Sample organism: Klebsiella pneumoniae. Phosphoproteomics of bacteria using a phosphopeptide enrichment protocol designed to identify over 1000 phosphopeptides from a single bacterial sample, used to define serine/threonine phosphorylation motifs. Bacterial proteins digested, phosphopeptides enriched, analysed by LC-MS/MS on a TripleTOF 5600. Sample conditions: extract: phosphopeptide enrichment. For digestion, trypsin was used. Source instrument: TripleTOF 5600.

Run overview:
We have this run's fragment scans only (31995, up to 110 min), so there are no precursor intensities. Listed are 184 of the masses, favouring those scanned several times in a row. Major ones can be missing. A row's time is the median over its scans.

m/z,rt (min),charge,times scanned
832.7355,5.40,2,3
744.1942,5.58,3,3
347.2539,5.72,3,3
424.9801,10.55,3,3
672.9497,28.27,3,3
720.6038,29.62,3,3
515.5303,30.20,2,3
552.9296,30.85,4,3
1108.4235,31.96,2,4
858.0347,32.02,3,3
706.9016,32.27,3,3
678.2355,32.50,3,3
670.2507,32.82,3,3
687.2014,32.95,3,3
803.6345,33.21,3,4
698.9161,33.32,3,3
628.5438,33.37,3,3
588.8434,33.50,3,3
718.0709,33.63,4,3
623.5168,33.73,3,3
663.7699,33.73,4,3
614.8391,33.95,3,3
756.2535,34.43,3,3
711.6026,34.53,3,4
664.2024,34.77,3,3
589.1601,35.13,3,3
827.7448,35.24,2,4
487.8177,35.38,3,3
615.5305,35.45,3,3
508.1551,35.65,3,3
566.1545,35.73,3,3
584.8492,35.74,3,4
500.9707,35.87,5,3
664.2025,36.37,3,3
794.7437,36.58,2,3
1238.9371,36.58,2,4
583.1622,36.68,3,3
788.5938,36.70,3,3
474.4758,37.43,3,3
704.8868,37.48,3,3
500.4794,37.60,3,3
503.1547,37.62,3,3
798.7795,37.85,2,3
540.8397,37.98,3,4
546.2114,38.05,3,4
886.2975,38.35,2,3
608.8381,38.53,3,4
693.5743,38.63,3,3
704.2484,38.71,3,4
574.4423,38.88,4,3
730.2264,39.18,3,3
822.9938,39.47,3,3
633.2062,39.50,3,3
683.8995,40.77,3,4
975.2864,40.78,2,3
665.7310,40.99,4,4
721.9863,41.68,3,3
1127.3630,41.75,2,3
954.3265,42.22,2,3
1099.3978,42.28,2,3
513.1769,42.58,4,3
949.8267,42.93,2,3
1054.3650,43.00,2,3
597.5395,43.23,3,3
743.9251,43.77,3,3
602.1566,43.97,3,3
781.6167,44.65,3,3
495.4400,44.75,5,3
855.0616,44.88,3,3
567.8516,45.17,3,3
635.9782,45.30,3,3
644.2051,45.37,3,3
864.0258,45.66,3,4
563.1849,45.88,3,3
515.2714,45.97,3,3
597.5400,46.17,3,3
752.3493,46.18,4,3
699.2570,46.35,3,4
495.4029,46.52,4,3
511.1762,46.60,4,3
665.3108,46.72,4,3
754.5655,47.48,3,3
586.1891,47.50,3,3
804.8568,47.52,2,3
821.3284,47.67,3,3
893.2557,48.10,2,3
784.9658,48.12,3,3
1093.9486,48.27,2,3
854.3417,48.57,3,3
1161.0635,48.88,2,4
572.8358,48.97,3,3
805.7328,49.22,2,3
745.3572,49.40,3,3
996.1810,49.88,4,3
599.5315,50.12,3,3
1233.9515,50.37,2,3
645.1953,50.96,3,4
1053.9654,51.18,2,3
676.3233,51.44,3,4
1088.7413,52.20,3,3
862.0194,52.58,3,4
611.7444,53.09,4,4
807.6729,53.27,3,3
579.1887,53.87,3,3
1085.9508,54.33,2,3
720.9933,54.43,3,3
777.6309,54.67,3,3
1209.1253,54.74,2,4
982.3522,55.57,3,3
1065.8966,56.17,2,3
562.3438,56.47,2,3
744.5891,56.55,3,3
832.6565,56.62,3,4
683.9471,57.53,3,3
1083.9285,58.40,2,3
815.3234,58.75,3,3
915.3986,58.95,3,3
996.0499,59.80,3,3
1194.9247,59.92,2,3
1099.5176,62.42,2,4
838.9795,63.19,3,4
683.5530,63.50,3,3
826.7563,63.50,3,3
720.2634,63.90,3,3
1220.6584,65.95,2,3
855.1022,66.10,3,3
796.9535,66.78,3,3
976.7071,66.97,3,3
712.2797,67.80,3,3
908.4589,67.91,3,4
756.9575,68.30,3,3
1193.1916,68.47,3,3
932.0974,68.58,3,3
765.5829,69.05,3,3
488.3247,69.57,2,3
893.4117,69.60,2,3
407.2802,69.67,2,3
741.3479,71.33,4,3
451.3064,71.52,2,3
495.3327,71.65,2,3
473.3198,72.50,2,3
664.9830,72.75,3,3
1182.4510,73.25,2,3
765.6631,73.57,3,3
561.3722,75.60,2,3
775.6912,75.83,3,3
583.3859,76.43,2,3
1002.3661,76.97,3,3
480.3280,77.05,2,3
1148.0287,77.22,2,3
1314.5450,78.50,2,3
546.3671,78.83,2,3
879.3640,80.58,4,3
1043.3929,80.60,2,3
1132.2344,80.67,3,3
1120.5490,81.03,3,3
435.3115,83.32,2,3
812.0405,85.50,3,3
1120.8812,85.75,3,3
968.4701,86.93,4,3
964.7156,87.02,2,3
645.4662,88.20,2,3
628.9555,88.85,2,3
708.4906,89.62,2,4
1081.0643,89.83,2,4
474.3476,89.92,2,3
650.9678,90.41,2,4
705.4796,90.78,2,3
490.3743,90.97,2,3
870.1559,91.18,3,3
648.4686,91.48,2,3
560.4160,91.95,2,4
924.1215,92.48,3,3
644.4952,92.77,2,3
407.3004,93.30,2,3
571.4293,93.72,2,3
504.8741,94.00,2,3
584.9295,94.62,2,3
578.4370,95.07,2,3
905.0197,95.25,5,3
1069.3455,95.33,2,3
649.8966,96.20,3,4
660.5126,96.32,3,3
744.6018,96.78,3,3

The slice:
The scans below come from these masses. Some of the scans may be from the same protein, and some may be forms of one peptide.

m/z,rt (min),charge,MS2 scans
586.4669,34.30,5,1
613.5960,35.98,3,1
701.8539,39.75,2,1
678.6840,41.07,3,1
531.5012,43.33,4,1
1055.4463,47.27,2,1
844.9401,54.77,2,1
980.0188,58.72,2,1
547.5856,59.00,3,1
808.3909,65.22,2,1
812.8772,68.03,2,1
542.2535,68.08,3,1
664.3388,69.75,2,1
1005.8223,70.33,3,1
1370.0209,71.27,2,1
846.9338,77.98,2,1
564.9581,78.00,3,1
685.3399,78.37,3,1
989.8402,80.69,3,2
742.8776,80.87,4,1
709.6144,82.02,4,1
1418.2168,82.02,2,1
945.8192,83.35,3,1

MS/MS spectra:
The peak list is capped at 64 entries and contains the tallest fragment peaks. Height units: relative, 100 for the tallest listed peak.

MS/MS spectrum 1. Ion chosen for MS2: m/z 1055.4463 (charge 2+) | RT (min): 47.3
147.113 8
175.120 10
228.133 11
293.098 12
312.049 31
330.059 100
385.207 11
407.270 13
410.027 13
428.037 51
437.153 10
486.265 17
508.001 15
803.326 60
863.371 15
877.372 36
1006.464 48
What it could be: unassigned

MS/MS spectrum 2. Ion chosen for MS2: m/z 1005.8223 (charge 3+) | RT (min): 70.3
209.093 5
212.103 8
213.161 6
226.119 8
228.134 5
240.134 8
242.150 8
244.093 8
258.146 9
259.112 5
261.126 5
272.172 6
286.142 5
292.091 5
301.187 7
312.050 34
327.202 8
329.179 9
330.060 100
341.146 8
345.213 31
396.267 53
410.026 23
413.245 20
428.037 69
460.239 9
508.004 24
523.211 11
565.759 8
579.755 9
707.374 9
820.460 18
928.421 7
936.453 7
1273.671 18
What it could be:
#1 LQQY(ph)REM(ox)LIADGIDPNELLSTMAAVK: 60%
Protein: DNA-binding protein (hns_2, A0A0V9HIE4), if the peptide is right
Fragment assignments:
ion	m/z
y7	707.374
y8 +L	820.460
y12	1273.671
b2 +LQ	242.150
b7++	523.211
b8++ +L	579.755

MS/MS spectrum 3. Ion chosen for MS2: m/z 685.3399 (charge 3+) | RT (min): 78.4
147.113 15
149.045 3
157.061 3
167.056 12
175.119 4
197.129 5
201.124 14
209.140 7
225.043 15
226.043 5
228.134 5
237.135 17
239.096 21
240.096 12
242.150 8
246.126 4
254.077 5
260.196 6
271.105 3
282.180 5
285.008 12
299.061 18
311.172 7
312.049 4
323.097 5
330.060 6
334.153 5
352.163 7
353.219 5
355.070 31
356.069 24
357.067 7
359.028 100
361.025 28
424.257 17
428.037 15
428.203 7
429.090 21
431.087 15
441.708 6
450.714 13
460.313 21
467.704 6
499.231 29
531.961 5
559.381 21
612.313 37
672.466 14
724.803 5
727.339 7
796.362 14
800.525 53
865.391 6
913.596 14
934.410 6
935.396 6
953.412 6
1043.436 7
What it could be:
#1 HVDFIDS(ph)SC(cam)LGALVSILK: 65%
#2 HVDFIDSS(ph)C(cam)LGALVSILK: 35%
Positional isomers that this scan does not fully resolve.
Protein: Anti-sigma factor antagonist (NCTC9617_01565, A0A378F4P9)
Fragment assignments for the leading candidate:
ion	m/z
y1 +K	147.113
y2 +L	260.196
y4 +SI	460.313
y5 +V	559.381
y6 +L	672.466
y8 +GA	800.525
b2 +HV	237.135
b3 +D	352.163
b4 +F	499.231
b5 +I	612.313
b6 +D	727.339
b3-H2O	334.153
b7-H3PO4	796.362
b9-H3PO4	1043.436
a2	209.140
int. LGA	242.150

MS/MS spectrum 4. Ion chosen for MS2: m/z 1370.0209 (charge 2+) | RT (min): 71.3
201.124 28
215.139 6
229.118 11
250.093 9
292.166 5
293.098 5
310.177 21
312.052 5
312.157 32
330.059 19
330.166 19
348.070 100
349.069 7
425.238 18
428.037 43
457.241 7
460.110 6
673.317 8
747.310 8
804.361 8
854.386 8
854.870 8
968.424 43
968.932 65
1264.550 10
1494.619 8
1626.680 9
What it could be: unassigned

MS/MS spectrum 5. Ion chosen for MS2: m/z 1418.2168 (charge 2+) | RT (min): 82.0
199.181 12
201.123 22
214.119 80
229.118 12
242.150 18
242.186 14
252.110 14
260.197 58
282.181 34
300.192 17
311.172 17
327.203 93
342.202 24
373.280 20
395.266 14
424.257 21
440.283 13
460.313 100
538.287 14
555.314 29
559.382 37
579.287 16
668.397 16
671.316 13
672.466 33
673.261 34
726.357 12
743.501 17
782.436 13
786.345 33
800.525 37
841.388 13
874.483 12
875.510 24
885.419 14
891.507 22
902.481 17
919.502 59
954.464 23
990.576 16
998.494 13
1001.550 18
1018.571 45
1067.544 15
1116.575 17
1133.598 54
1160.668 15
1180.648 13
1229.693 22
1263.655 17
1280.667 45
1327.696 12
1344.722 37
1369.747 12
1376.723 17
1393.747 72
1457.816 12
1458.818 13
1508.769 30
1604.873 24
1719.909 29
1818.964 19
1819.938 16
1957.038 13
What it could be:
#1 NVLLDLNHVDFIDS(ph)SC(cam)LGALVSILK: 90%
#2 NVLLDLNHVDFIDSS(ph)C(cam)LGALVSILK: 5%
Positional isomers that this scan does not fully resolve.
Protein: Anti-sigma factor antagonist (NCTC9617_01565, A0A378F4P9)
Fragment assignments for the leading candidate:
ion	m/z
y2 +LK	260.197
y3 +I	373.280
y4 +S	460.313
y5 +V	559.382
y6 +L	672.466
y7 +A	743.501
y8 +G	800.525
y11 +SC(cam)L	1160.668
b2 +NV	214.119
b3 +L	327.203
b4 +L	440.283
b5 +D	555.314
b6 +L	668.397
b7 +N	782.436
b8 +H	919.502
b9 +V	1018.571
b10 +D	1133.598
b11 +F	1280.667
b12 +I	1393.747
b13 +D	1508.769
y2-H2O	242.186
y12-H3PO4	1229.693
y13-H3PO4	1344.722
y14-H3PO4	1457.816
y15-H3PO4	1604.873
y16-H3PO4	1719.909
y17-H3PO4	1818.964
b5-NH3	538.287
b8-NH3	902.481
b9-NH3	1001.550
b10-NH3	1116.575
b12-NH3	1376.723
a8	891.507
a9	990.576
int. SI	201.123
int. LD	229.118
int. LGA	242.150
int. NH	252.110
int. LVS-H2O	282.181
int. LVS	300.192
int. LLD	342.202
y14-H3PO4 isotope	1458.818

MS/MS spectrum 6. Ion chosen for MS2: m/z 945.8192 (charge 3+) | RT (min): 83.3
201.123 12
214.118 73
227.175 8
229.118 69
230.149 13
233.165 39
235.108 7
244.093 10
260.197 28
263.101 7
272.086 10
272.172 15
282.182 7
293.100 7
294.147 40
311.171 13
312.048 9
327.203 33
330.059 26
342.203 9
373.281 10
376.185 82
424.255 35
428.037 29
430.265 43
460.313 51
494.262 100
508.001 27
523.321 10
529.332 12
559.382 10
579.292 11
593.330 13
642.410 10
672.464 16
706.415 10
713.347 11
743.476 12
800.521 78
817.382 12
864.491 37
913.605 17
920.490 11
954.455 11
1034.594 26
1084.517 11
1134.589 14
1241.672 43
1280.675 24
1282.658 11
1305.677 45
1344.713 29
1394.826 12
The same neutral mass as scan 5, in a different charge state. A modification may sit on another residue here, which would move the fragments between the two sites. The peaks in common include that scan's b3, b11, y2, y3, y4, y5, y6 and y8.
What it could be:
#1 NVLLDLNHVDFIDSS(ph)C(cam)LGALVSILK: 50%
#2 NVLLDLNHVDFIDS(ph)SC(cam)LGALVSILK: 50%
Positional isomers that this scan does not fully resolve.
Protein: Anti-sigma factor antagonist (NCTC9617_01565, A0A378F4P9)
Fragment assignments for the leading candidate:
ion	m/z
y2 +LK	260.197
y3 +I	373.281
y4 +S	460.313
y5 +V	559.382
y6 +L	672.464
y8 +GA	800.521
y9 +L	913.605
y19++	1084.517
b2 +NV	214.118
b3 +L	327.203
b11	1280.675
y13-H3PO4	1344.713
int. LLD	342.203
int. DFI	376.185

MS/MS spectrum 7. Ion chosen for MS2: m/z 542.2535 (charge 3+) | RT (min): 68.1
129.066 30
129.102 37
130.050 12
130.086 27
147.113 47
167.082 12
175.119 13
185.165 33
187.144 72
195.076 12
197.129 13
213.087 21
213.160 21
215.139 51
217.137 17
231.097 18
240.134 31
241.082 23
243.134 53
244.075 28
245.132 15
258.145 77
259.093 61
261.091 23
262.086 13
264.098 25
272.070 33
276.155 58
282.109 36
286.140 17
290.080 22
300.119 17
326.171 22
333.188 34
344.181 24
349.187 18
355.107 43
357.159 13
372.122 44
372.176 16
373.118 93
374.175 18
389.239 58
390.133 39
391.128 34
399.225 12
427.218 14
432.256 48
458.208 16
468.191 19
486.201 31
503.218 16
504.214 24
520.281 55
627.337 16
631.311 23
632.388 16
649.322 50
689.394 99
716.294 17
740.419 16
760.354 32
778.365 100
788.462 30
What it could be:
#1 EC(cam)TLETLEEMLEK: 99%
Protein: DNA-binding protein (hns_2, A0A0V9HIE4)
Fragment assignments:
ion	m/z
y1 +K	147.113
y2 +E	276.155
y3 +L	389.239
y4 +M	520.281
y5 +E	649.322
y6 +E	778.365
b2 +EC(cam)	290.080
b3 +T	391.128
b4 +L	504.214
y1-H2O	129.102
y1-NH3	130.086
y2-H2O	258.145
y5-H2O	631.311
y6-H2O	760.354
b2-H2O	272.070
b3-H2O	373.118
b4-H2O	486.201
b6-H2O	716.294
a2	262.086
int. TLE-H2O	326.171
int. TLE	344.181
int. EEM-H2O	372.122
int. LEE	372.176
int. EML	374.175
int. EEM	390.133
int. LEEM	503.218
Likely co-fragmented peptide: LVLDGIEVVGSLVGTR [z=3] - y1 175.119, b2 213.160, y3 333.188, y4 432.256, y7 689.394, b7 740.419, y8 788.462

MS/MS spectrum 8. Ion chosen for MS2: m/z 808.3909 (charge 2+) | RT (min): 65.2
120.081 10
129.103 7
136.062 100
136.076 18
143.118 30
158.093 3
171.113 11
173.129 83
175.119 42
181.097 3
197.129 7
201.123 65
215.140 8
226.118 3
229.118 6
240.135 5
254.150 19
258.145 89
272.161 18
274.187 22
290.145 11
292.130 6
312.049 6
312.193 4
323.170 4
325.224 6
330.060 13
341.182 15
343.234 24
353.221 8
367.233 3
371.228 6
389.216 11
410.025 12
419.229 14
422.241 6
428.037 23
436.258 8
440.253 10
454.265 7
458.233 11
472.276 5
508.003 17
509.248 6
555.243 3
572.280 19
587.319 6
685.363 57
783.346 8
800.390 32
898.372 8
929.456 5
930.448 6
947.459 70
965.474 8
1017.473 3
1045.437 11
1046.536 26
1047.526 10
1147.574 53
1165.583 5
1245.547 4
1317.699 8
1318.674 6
What it could be:
#1 SLGITVFDLNS(ph)VDR: 99%
Protein: Ribose-5-phosphate isomerase A (rpiA, A6TDS5)
Fragment assignments:
ion	m/z
y1 +R	175.119
y2 +D	290.145
y3 +V	389.216
y6 +LNS(ph)	783.346
y7 +D	898.372
y8 +F	1045.437
y10 +TV	1245.547
b2 +SL	201.123
b3 +G	258.145
b4 +I	371.228
b5 +T	472.276
y1-NH3	158.093
y4-H3PO4	458.233
y5-H3PO4	572.280
y6-H3PO4	685.363
y7-H3PO4	800.390
y8-H3PO4	947.459
y9-H3PO4	1046.536
y10-H3PO4	1147.574
b3-H2O	240.135
b4-H2O	353.221
b5-H2O	454.265
a2	173.129
a4	343.234
int. LG-CO	143.118
int. LG	171.113
int. IT-H2O	197.129
int. IT	215.140
int. DL	229.118
int. GIT-H2O	254.150
int. GIT	272.161
imm. F	120.081

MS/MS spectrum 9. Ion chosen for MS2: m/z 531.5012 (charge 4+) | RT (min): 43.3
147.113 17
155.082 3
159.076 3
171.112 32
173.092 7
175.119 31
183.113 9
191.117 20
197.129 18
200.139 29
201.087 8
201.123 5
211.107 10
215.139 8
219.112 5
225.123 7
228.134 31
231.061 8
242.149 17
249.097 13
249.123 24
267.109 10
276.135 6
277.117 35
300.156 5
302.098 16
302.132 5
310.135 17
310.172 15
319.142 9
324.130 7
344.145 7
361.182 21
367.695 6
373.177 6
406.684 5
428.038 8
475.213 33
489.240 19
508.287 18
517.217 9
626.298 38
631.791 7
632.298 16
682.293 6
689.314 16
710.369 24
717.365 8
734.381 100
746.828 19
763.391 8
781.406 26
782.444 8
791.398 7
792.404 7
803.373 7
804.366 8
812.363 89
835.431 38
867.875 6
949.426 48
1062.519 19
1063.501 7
What it could be:
#1 IGAFEIDDAELHGEHQGER: 99%
Protein: YebV family protein (G4V31_12545, A0A6B2HLC6)
Fragment assignments:
ion	m/z
y1 +R	175.119
y3 +GE	361.182
y4 +Q	489.240
y5 +H	626.298
y7 +GE	812.363
y7++	406.684
y8 +H	949.426
y8++	475.213
y9 +L	1062.519
y11++ +AE	631.791
y12++ +D	689.314
y13++ +D	746.828
y14++ +I	803.373
y15++ +E	867.875
b2 +IG	171.112
b3 +A	242.149
int. GAF	276.135
int. DDA	302.098
int. IDD	344.145
Likely co-fragmented peptide: EHGPNFEATAEVYK [z=3] - y1 147.113, b2 267.109, b3 324.130, b6 682.293, y6 710.369, y7 781.406

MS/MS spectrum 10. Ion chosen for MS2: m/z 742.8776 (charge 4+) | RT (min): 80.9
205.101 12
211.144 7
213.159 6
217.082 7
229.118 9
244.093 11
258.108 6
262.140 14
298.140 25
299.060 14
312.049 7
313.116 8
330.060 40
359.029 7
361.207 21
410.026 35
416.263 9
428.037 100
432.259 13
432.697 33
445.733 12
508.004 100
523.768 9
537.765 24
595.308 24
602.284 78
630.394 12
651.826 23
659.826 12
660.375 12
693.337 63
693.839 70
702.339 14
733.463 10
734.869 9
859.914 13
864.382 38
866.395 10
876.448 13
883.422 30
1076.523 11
What it could be:
#1 IVPPSASATHDPLEVTVETFSEWIVDK with an M+1 precursor: 60%
Protein: Mannitol-1-phosphate 5-dehydrogenase (mtlD, Q9XBM6), if the peptide is right
Fragment assignments:
ion	m/z
y2 +DK	262.140
y3 +V	361.207
y5 +WI	660.375
y7 +SE	876.448
b2 +IV	213.159
b11	1076.523

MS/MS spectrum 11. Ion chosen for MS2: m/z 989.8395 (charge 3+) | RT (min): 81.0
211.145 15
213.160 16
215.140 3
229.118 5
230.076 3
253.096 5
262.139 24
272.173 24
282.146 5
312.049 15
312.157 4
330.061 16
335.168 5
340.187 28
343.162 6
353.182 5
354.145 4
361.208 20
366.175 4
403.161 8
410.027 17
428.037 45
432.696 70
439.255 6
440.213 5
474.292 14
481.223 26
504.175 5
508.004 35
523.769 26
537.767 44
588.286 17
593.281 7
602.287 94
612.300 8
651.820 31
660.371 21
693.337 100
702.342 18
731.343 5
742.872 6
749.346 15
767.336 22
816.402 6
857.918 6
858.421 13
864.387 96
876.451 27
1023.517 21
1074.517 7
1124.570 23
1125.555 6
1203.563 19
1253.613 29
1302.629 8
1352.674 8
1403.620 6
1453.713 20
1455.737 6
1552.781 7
What it could be:
#1 IVPPSASATHDPLEVTVETFSEWIVDK: 85%
Protein: Mannitol-1-phosphate 5-dehydrogenase (mtlD, Q9XBM6)
Fragment assignments:
ion	m/z
y2 +DK	262.139
y3 +V	361.208
y4 +I	474.292
y5 +W	660.371
y7 +SE	876.451
y8 +F	1023.517
y9 +T	1124.570
y10 +E	1253.613
y11 +V	1352.674
y12 +T	1453.713
y13 +V	1552.781
b2 +IV	213.160
y7-H2O	858.421
int. PPS	282.146
int. PLE	340.187
int. PSAS	343.162
int. PPSA	353.182
int. SEW	403.161
int. PLEV	439.255
int. PPSAS	440.213

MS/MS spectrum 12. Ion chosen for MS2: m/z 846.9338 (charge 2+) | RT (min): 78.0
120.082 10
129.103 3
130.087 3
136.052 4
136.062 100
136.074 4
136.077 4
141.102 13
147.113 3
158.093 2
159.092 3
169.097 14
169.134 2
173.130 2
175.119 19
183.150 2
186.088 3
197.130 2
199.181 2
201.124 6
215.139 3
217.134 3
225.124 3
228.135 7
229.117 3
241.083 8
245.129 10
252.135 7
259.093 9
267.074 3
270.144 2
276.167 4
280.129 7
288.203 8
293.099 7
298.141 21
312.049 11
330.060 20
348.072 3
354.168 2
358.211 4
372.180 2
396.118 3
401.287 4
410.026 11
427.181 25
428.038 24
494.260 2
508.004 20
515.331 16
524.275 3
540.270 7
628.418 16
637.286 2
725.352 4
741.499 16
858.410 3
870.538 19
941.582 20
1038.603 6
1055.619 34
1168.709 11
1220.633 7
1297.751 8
What it could be:
#1 S(ph)VEELNAELLNLLR: 99%
Protein: Large ribosomal subunit protein uL29 (rpmC, A6TEW4)
Fragment assignments:
ion	m/z
y1 +R	175.119
y2 +L	288.203
y3 +L	401.287
y4 +N	515.331
y5 +L	628.418
y6 +L	741.499
y7 +E	870.538
y8 +A	941.582
y9 +N	1055.619
y10 +L	1168.709
y11 +E	1297.751
b2 +S(ph)V	267.074
b3 +E	396.118
y1-NH3	158.093
y9-NH3	1038.603
b2-H3PO4	169.097
b3-H3PO4	298.141
b4-H3PO4	427.181
b5-H3PO4	540.270
b7-H3PO4	725.352
int. NA	186.088
int. VE-CO	201.124
int. LN	228.135
int. VE	229.117
int. EE-H2O	241.083
int. EE	259.093
int. EEL-H2O	354.168
int. EEL	372.180

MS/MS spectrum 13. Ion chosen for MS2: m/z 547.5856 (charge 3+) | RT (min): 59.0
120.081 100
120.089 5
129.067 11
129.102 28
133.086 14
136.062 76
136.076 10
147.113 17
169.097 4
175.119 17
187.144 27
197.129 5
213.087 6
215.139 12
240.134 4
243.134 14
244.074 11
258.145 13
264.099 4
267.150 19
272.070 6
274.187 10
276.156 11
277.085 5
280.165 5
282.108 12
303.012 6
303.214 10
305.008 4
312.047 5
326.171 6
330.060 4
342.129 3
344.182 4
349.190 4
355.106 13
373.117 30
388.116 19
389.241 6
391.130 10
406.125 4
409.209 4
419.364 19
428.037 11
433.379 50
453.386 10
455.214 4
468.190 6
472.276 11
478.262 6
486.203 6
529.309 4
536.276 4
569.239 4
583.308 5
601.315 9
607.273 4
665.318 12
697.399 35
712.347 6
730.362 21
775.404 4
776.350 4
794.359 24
Compared with scan 7, the neutral mass is about 16.00 Da heavier. Shared peaks include that scan's b3, y1, y2 and y3. Moved by the same mass: scan 7's y4 to 536.276, y5 to 665.318, y6 to 794.359.
What it could be:
#1 EC(cam)TLETLEEM(ox)LEK: 99%
Protein: DNA-binding protein (hns_2, A0A0V9HIE4)
Fragment assignments:
ion	m/z
y1 +K	147.113
y2 +E	276.156
y3 +L	389.241
y4 +M(ox)	536.276
y5 +E	665.318
y6 +E	794.359
b3 +EC(cam)T	391.130
y1-H2O	129.102
y2-H2O	258.145
y4-CH4SO	472.276
y6-CH4SO	730.362
y6-H2O	776.350
b2-H2O	272.070
b3-H2O	373.117
b4-H2O	486.203

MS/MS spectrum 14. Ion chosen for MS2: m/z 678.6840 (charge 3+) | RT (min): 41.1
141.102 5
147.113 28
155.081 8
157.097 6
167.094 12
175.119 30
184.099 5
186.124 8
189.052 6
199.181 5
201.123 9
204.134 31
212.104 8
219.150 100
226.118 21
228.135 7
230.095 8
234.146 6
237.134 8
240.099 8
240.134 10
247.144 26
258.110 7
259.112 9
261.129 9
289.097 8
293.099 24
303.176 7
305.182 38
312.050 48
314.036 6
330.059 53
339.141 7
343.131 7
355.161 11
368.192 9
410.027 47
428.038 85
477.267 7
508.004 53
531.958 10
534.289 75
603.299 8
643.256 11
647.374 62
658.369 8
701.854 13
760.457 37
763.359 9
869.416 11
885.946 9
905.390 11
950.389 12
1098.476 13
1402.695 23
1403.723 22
What it could be:
#1 FVQEKPGAEC(cam)QLLGTATGK: 99%
Protein: Membrane protein (KPZU09_46710, A0A8D6JP39)
Fragment assignments:
ion	m/z
y1 +K	147.113
y2 +G	204.134
y3 +T	305.182
y5 +TA	477.267
y6 +G	534.289
y7 +L	647.374
y8 +L	760.457
y14	1402.695
y14++	701.854
b2 +FV	247.144
y2-H2O	186.124
y17-NH3++	885.946
a2	219.150
int. PGA	226.118
int. GAE-H2O	240.099
int. GAE	258.110
int. PGAE	355.161
int. PGAEC(cam)Q	643.256

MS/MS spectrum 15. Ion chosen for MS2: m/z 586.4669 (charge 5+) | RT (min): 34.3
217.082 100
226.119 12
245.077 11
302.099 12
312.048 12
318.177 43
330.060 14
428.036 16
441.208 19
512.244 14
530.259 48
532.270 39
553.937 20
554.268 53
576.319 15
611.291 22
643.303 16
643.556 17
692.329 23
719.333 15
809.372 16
What it could be:
#1 DEGGPGHRPQYGDGFHSAYVRDPDGNK: 60%
Protein: Lactoylglutathione lyase (NCTC13635_07375, A0A3S4GVM9), if the peptide is right
Fragment assignments:
ion	m/z
y3 +GNK	318.177
y5 +PD	530.259
y9++	532.270
y11++ +SA	611.291
b2 +DE	245.077
b3 +G	302.099
y5-H2O	512.244
a2	217.082
int. PQ	226.119

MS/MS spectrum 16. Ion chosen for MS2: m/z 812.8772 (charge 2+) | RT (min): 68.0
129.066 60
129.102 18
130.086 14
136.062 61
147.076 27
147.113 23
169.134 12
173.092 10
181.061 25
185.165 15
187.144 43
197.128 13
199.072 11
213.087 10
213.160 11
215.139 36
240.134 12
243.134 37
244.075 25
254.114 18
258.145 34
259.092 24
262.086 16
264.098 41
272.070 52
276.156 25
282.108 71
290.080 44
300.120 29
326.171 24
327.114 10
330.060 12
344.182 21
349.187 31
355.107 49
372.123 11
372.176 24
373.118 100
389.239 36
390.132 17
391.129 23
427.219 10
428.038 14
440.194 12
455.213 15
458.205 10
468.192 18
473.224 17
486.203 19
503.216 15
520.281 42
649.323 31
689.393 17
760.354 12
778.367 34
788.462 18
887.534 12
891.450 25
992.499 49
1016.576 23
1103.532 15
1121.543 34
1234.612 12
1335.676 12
The same neutral mass as scan 7, in a different charge state and at about the same time. Recurring here: scan 7's b2, b3, y1, y2, y3, y4, y5 and y6.
What it could be:
#1 EC(cam)TLETLEEMLEK: 99%
Protein: DNA-binding protein (hns_2, A0A0V9HIE4)
Fragment assignments:
ion	m/z
y1 +K	147.113
y2 +E	276.156
y3 +L	389.239
y4 +M	520.281
y5 +E	649.323
y6 +E	778.367
y7 +L	891.450
y8 +T	992.499
y9 +E	1121.543
y11 +TL	1335.676
b2 +EC(cam)	290.080
b3 +T	391.129
y1-H2O	129.102
y1-NH3	130.086
y2-H2O	258.145
y6-H2O	760.354
y9-H2O	1103.532
b2-H2O	272.070
b3-H2O	373.118
b4-H2O	486.203
a2	262.086
int. TLE-H2O	326.171
int. TLE	344.182
int. EEM-H2O	372.123
int. LEE	372.176
int. EEM	390.132
int. ETLE	473.224
int. LEEM	503.216

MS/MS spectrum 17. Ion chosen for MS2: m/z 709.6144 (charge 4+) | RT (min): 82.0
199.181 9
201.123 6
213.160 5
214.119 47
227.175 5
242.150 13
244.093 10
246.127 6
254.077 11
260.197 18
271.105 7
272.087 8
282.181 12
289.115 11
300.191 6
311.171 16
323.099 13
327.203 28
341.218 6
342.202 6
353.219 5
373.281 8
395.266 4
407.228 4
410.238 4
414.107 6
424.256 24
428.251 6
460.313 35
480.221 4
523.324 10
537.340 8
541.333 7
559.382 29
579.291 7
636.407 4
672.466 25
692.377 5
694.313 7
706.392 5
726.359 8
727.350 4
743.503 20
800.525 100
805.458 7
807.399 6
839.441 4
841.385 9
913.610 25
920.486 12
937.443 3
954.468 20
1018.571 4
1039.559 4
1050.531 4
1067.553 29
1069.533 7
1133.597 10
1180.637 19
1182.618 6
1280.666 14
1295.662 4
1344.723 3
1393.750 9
Same neutral mass as scan 5, in a different charge state and at about the same time. Recurring here: that scan's b12, y2, y3, y4, y5, y6, y7 and y8.
What it could be:
#1 NVLLDLNHVDFIDS(ph)SC(cam)LGALVSILK: 60%
#2 NVLLDLNHVDFIDSS(ph)C(cam)LGALVSILK: 40%
Positional isomers that this scan does not fully resolve.
Protein: Anti-sigma factor antagonist (NCTC9617_01565, A0A378F4P9)
Fragment assignments for the leading candidate:
ion	m/z
y2 +LK	260.197
y3 +I	373.281
y4 +S	460.313
y5 +V	559.382
y6 +L	672.466
y7 +A	743.503
y8 +G	800.525
y9 +L	913.610
b2 +NV	214.119
b3 +L	327.203
b9	1018.571
b10 +D	1133.597
b11 +F	1280.666
b12 +I	1393.750
y13-H3PO4	1344.723
int. LL-CO	199.181
int. SI	201.123
int. VL	213.160
int. LL	227.175
int. LGA	242.150
int. LVS-H2O	282.181
int. LVS	300.191
int. GALV	341.218
int. LLD	342.202
int. DLNH	480.221

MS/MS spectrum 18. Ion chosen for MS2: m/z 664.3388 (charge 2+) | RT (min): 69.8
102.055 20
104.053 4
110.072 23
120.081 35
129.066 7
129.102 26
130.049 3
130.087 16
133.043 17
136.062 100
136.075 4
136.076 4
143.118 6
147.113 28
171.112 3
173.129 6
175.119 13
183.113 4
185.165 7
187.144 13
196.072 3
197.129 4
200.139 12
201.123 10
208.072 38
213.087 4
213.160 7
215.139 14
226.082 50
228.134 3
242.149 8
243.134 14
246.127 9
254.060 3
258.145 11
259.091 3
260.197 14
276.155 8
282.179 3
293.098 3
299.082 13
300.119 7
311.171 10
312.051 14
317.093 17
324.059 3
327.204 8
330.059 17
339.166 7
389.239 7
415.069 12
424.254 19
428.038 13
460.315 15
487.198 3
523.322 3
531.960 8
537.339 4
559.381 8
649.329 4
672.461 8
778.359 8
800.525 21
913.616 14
Against scan 5, this peptide measures about 1507.76 Da lighter. Shared peaks include scan 5's y2, y4, y5, y6 and y8.
What it could be:
#1 S(ph)SC(cam)LGALVSILK: 50%
#2 SS(ph)C(cam)LGALVSILK: 50%
Positional isomers that this scan does not fully resolve.
Protein: Anti-sigma factor antagonist (NCTC9617_01565, A0A378F4P9)
Fragment assignments for the leading candidate:
ion	m/z
y1 +K	147.113
y2 +L	260.197
y4 +SI	460.315
y5 +V	559.381
y6 +L	672.461
y8 +GA	800.525
y9 +L	913.616
b3 +S(ph)SC(cam)	415.069
y1-H2O	129.102
y1-NH3	130.087
b3-H3PO4	317.093
b5-H3PO4	487.198
imm. C(cam)	133.043

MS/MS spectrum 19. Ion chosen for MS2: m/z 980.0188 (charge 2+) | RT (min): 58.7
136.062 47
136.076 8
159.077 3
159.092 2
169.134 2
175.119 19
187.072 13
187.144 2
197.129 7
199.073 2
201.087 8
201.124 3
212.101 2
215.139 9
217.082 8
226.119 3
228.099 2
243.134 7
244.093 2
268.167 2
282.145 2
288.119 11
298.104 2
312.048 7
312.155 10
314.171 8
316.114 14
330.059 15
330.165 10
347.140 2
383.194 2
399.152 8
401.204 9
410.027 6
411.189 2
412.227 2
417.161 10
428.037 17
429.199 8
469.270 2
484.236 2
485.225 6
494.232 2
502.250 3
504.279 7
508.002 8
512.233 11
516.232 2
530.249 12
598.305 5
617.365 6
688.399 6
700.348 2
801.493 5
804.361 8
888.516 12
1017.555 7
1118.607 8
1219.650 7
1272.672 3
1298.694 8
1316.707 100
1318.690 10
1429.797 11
What it could be:
#1 LTDAELPTTESLALTIDR: 99%
Protein: 2,3-bisphosphoglycerate-dependent phosphoglycerate mutase (gpmA, A6T6I3)
Fragment assignments:
ion	m/z
y1 +R	175.119
y4 +TID	504.279
y5 +L	617.365
y6 +A	688.399
y7 +L	801.493
y8 +S	888.516
y9 +E	1017.555
y10 +T	1118.607
y11 +T	1219.650
y12 +P	1316.707
y13 +L	1429.797
b2 +LT	215.139
b3 +D	330.165
b4 +A	401.204
b5 +E	530.249
y12-H2O	1298.694
b2-H2O	197.129
b3-H2O	312.155
b4-H2O	383.194
b5-H2O	512.233
a2	187.144
a5	502.250
int. DA-CO	159.077
int. DA	187.072
int. TD-H2O	199.073
int. AE	201.087
int. SL	201.124
int. TD	217.082
int. EL	243.134
int. TDA	288.119
int. DAE-H2O	298.104
int. AEL	314.171
int. DAE	316.114
int. TDAE	417.161
int. DAEL	429.199
int. PTTES	516.232

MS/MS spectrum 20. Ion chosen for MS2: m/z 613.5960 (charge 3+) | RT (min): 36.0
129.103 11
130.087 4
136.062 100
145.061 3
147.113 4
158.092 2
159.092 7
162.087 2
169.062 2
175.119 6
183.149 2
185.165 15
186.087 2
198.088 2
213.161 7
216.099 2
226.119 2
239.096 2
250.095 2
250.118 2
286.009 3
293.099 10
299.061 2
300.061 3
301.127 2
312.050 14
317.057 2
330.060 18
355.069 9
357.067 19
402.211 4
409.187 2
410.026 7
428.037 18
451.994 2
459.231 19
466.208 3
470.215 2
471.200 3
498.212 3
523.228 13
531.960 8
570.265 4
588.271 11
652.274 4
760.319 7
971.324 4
What it could be:
#1 QSNWLSGQNGDEGGSM(ox)R: 90%
Protein: Membrane protein (KPZU09_46710, A0A8D6JP39)
Fragment assignments:
ion	m/z
y1 +R	175.119
y3 +SM(ox)	409.187
y4 +G	466.208
y5 +G	523.228
y6 +E	652.274
b2 +QS	216.099
y1-NH3	158.092
y4-CH4SO	402.211
y5-CH4SO	459.231
y6-CH4SO	588.271
y8-CH4SO	760.319
b2-H2O	198.088
b4-H2O	498.212
imm. W	159.092

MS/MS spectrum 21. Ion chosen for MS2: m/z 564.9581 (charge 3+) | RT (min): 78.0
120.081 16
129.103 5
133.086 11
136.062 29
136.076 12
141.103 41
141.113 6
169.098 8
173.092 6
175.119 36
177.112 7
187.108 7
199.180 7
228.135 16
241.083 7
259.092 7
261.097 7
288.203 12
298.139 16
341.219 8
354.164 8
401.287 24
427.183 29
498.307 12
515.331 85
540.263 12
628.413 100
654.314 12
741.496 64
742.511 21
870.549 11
Same neutral mass as scan 12, at another charge and at about the same time. Shared peaks include scan 12's y1, y2, y3, y4, y5, y6 and y7.
What it could be:
#1 S(ph)VEELNAELLNLLR: 99%
Protein: Large ribosomal subunit protein uL29 (rpmC, A6TEW4)
Fragment assignments:
ion	m/z
y1 +R	175.119
y2 +L	288.203
y3 +L	401.287
y4 +N	515.331
y5 +L	628.413
y6 +L	741.496
y7 +E	870.549
y4-NH3	498.307
b2-H3PO4	169.098
b3-H3PO4	298.139
b4-H3PO4	427.183
b5-H3PO4	540.263
b6-H3PO4	654.314
int. LN	228.135
int. EE-H2O	241.083
int. EE	259.092
int. LLN	341.219

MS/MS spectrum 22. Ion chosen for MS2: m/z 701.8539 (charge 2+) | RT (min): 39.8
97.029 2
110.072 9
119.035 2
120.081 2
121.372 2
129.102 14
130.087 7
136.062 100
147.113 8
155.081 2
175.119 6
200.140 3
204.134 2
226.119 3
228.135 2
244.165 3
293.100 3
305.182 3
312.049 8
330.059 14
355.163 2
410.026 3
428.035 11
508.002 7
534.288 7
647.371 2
Compared with scan 14, this peptide measures about 631.34 Da lighter. Shared peaks include scan 14's y1, y2, y3, y6 and y7.
What it could be:
#1 PGAEC(cam)QLLGTATGK: 99%
Protein: Membrane protein (KPZU09_46710, A0A8D6JP39)
Fragment assignments:
ion	m/z
y1 +K	147.113
y2 +G	204.134
y3 +T	305.182
y6 +GTA	534.288
y7 +L	647.371
b2 +PG	155.081
b3 +A	226.119
b4 +E	355.163
y1-H2O	129.102
y1-NH3	130.087

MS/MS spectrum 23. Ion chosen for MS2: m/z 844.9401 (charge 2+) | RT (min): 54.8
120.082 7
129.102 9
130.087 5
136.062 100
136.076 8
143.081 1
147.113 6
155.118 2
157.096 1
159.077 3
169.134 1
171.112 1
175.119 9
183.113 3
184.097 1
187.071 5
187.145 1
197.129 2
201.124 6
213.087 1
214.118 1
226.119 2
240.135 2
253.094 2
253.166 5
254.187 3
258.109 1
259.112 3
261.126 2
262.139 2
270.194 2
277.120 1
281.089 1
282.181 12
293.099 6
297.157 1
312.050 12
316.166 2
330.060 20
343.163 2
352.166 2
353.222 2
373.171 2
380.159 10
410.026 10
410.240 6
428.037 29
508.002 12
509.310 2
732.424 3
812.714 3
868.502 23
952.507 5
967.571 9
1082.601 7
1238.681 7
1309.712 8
What it could be:
#1 S(ph)LVAGVDVPVQVGGGVR: 99%
Protein: 1-(5-phosphoribosyl)-5-[(5-phosphoribosylamino)methylideneamino] imidazole-4-carboxamide isomerase (hisA, A6TBC7)
Fragment assignments:
ion	m/z
y1 +R	175.119
y9	868.502
y10 +V	967.571
y11 +D	1082.601
y13 +GV	1238.681
y14 +A	1309.712
b2 +S(ph)L	281.089
b3 +V	380.159
b2-H3PO4	183.113
b3-H3PO4	282.181
b4-H3PO4	353.222
b5-H3PO4	410.240
b6-H3PO4	509.310
a2	253.094
a3	352.166
int. VGG	214.118
int. AGVD	343.163

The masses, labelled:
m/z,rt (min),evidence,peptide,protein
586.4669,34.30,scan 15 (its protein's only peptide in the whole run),DEGGPGHRPQYGDGFHSAYVRDPDGNK (uncertain),"Lactoylglutathione lyase (A0A3S4GVM9), if the peptide is right (rests on one peptide)"
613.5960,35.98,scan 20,QSNWLSGQNGDEGGSM(ox)R,Membrane protein (A0A8D6JP39)
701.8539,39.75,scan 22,PGAEC(cam)QLLGTATGK,Membrane protein (A0A8D6JP39)
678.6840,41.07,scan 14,FVQEKPGAEC(cam)QLLGTATGK,Membrane protein (A0A8D6JP39)
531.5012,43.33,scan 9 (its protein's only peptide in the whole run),IGAFEIDDAELHGEHQGER,YebV family protein (A0A6B2HLC6) (rests on one peptide)
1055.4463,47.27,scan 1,not assigned,-
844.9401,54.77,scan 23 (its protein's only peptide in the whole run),S(ph)LVAGVDVPVQVGGGVR,hisA (rests on one peptide)
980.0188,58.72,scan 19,LTDAELPTTESLALTIDR,gpmA
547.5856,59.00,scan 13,EC(cam)TLETLEEM(ox)LEK,DNA-binding protein (A0A0V9HIE4)
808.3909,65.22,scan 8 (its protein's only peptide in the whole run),SLGITVFDLNS(ph)VDR,rpiA (rests on one peptide)
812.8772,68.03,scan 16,EC(cam)TLETLEEMLEK,DNA-binding protein (A0A0V9HIE4)
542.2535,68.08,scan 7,EC(cam)TLETLEEMLEK,DNA-binding protein (A0A0V9HIE4)
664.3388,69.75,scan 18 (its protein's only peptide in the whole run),S(ph)SC(cam)LGALVSILK (site uncertain),Anti-sigma factor antagonist (A0A378F4P9) (rests on one peptide)
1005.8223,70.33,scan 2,LQQY(ph)REM(ox)LIADGIDPNELLSTMAAVK (uncertain),"DNA-binding protein (A0A0V9HIE4), if the peptide is right"
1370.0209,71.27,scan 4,not assigned,-
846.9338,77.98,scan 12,S(ph)VEELNAELLNLLR,rpmC
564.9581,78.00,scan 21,S(ph)VEELNAELLNLLR,rpmC
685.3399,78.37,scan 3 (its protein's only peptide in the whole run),HVDFIDS(ph)SC(cam)LGALVSILK (site uncertain),Anti-sigma factor antagonist (A0A378F4P9) (rests on one peptide)
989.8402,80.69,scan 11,IVPPSASATHDPLEVTVETFSEWIVDK,mtlD
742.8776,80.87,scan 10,IVPPSASATHDPLEVTVETFSEWIVDK with an M+1 precursor (uncertain),"mtlD, if the peptide is right"
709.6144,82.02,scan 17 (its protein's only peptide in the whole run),NVLLDLNHVDFIDS(ph)SC(cam)LGALVSILK (site uncertain),Anti-sigma factor antagonist (A0A378F4P9) (rests on one peptide)
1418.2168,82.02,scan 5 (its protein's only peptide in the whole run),NVLLDLNHVDFIDS(ph)SC(cam)LGALVSILK (site uncertain),Anti-sigma factor antagonist (A0A378F4P9) (rests on one peptide)
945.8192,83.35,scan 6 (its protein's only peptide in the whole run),NVLLDLNHVDFIDSS(ph)C(cam)LGALVSILK (site uncertain),Anti-sigma factor antagonist (A0A378F4P9) (rests on one peptide)

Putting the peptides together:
- Scans 3, 5, 6, 17 and 18: 3 peptides of Anti-sigma factor antagonist (NCTC9617_01565, A0A378F4P9). These scans cover residues 43-67 of its 113 residues.
- Scans 14, 20 and 22: 3 peptides of Membrane protein (KPZU09_46710, A0A8D6JP39). These scans cover residues 38-73 of its 121 residues.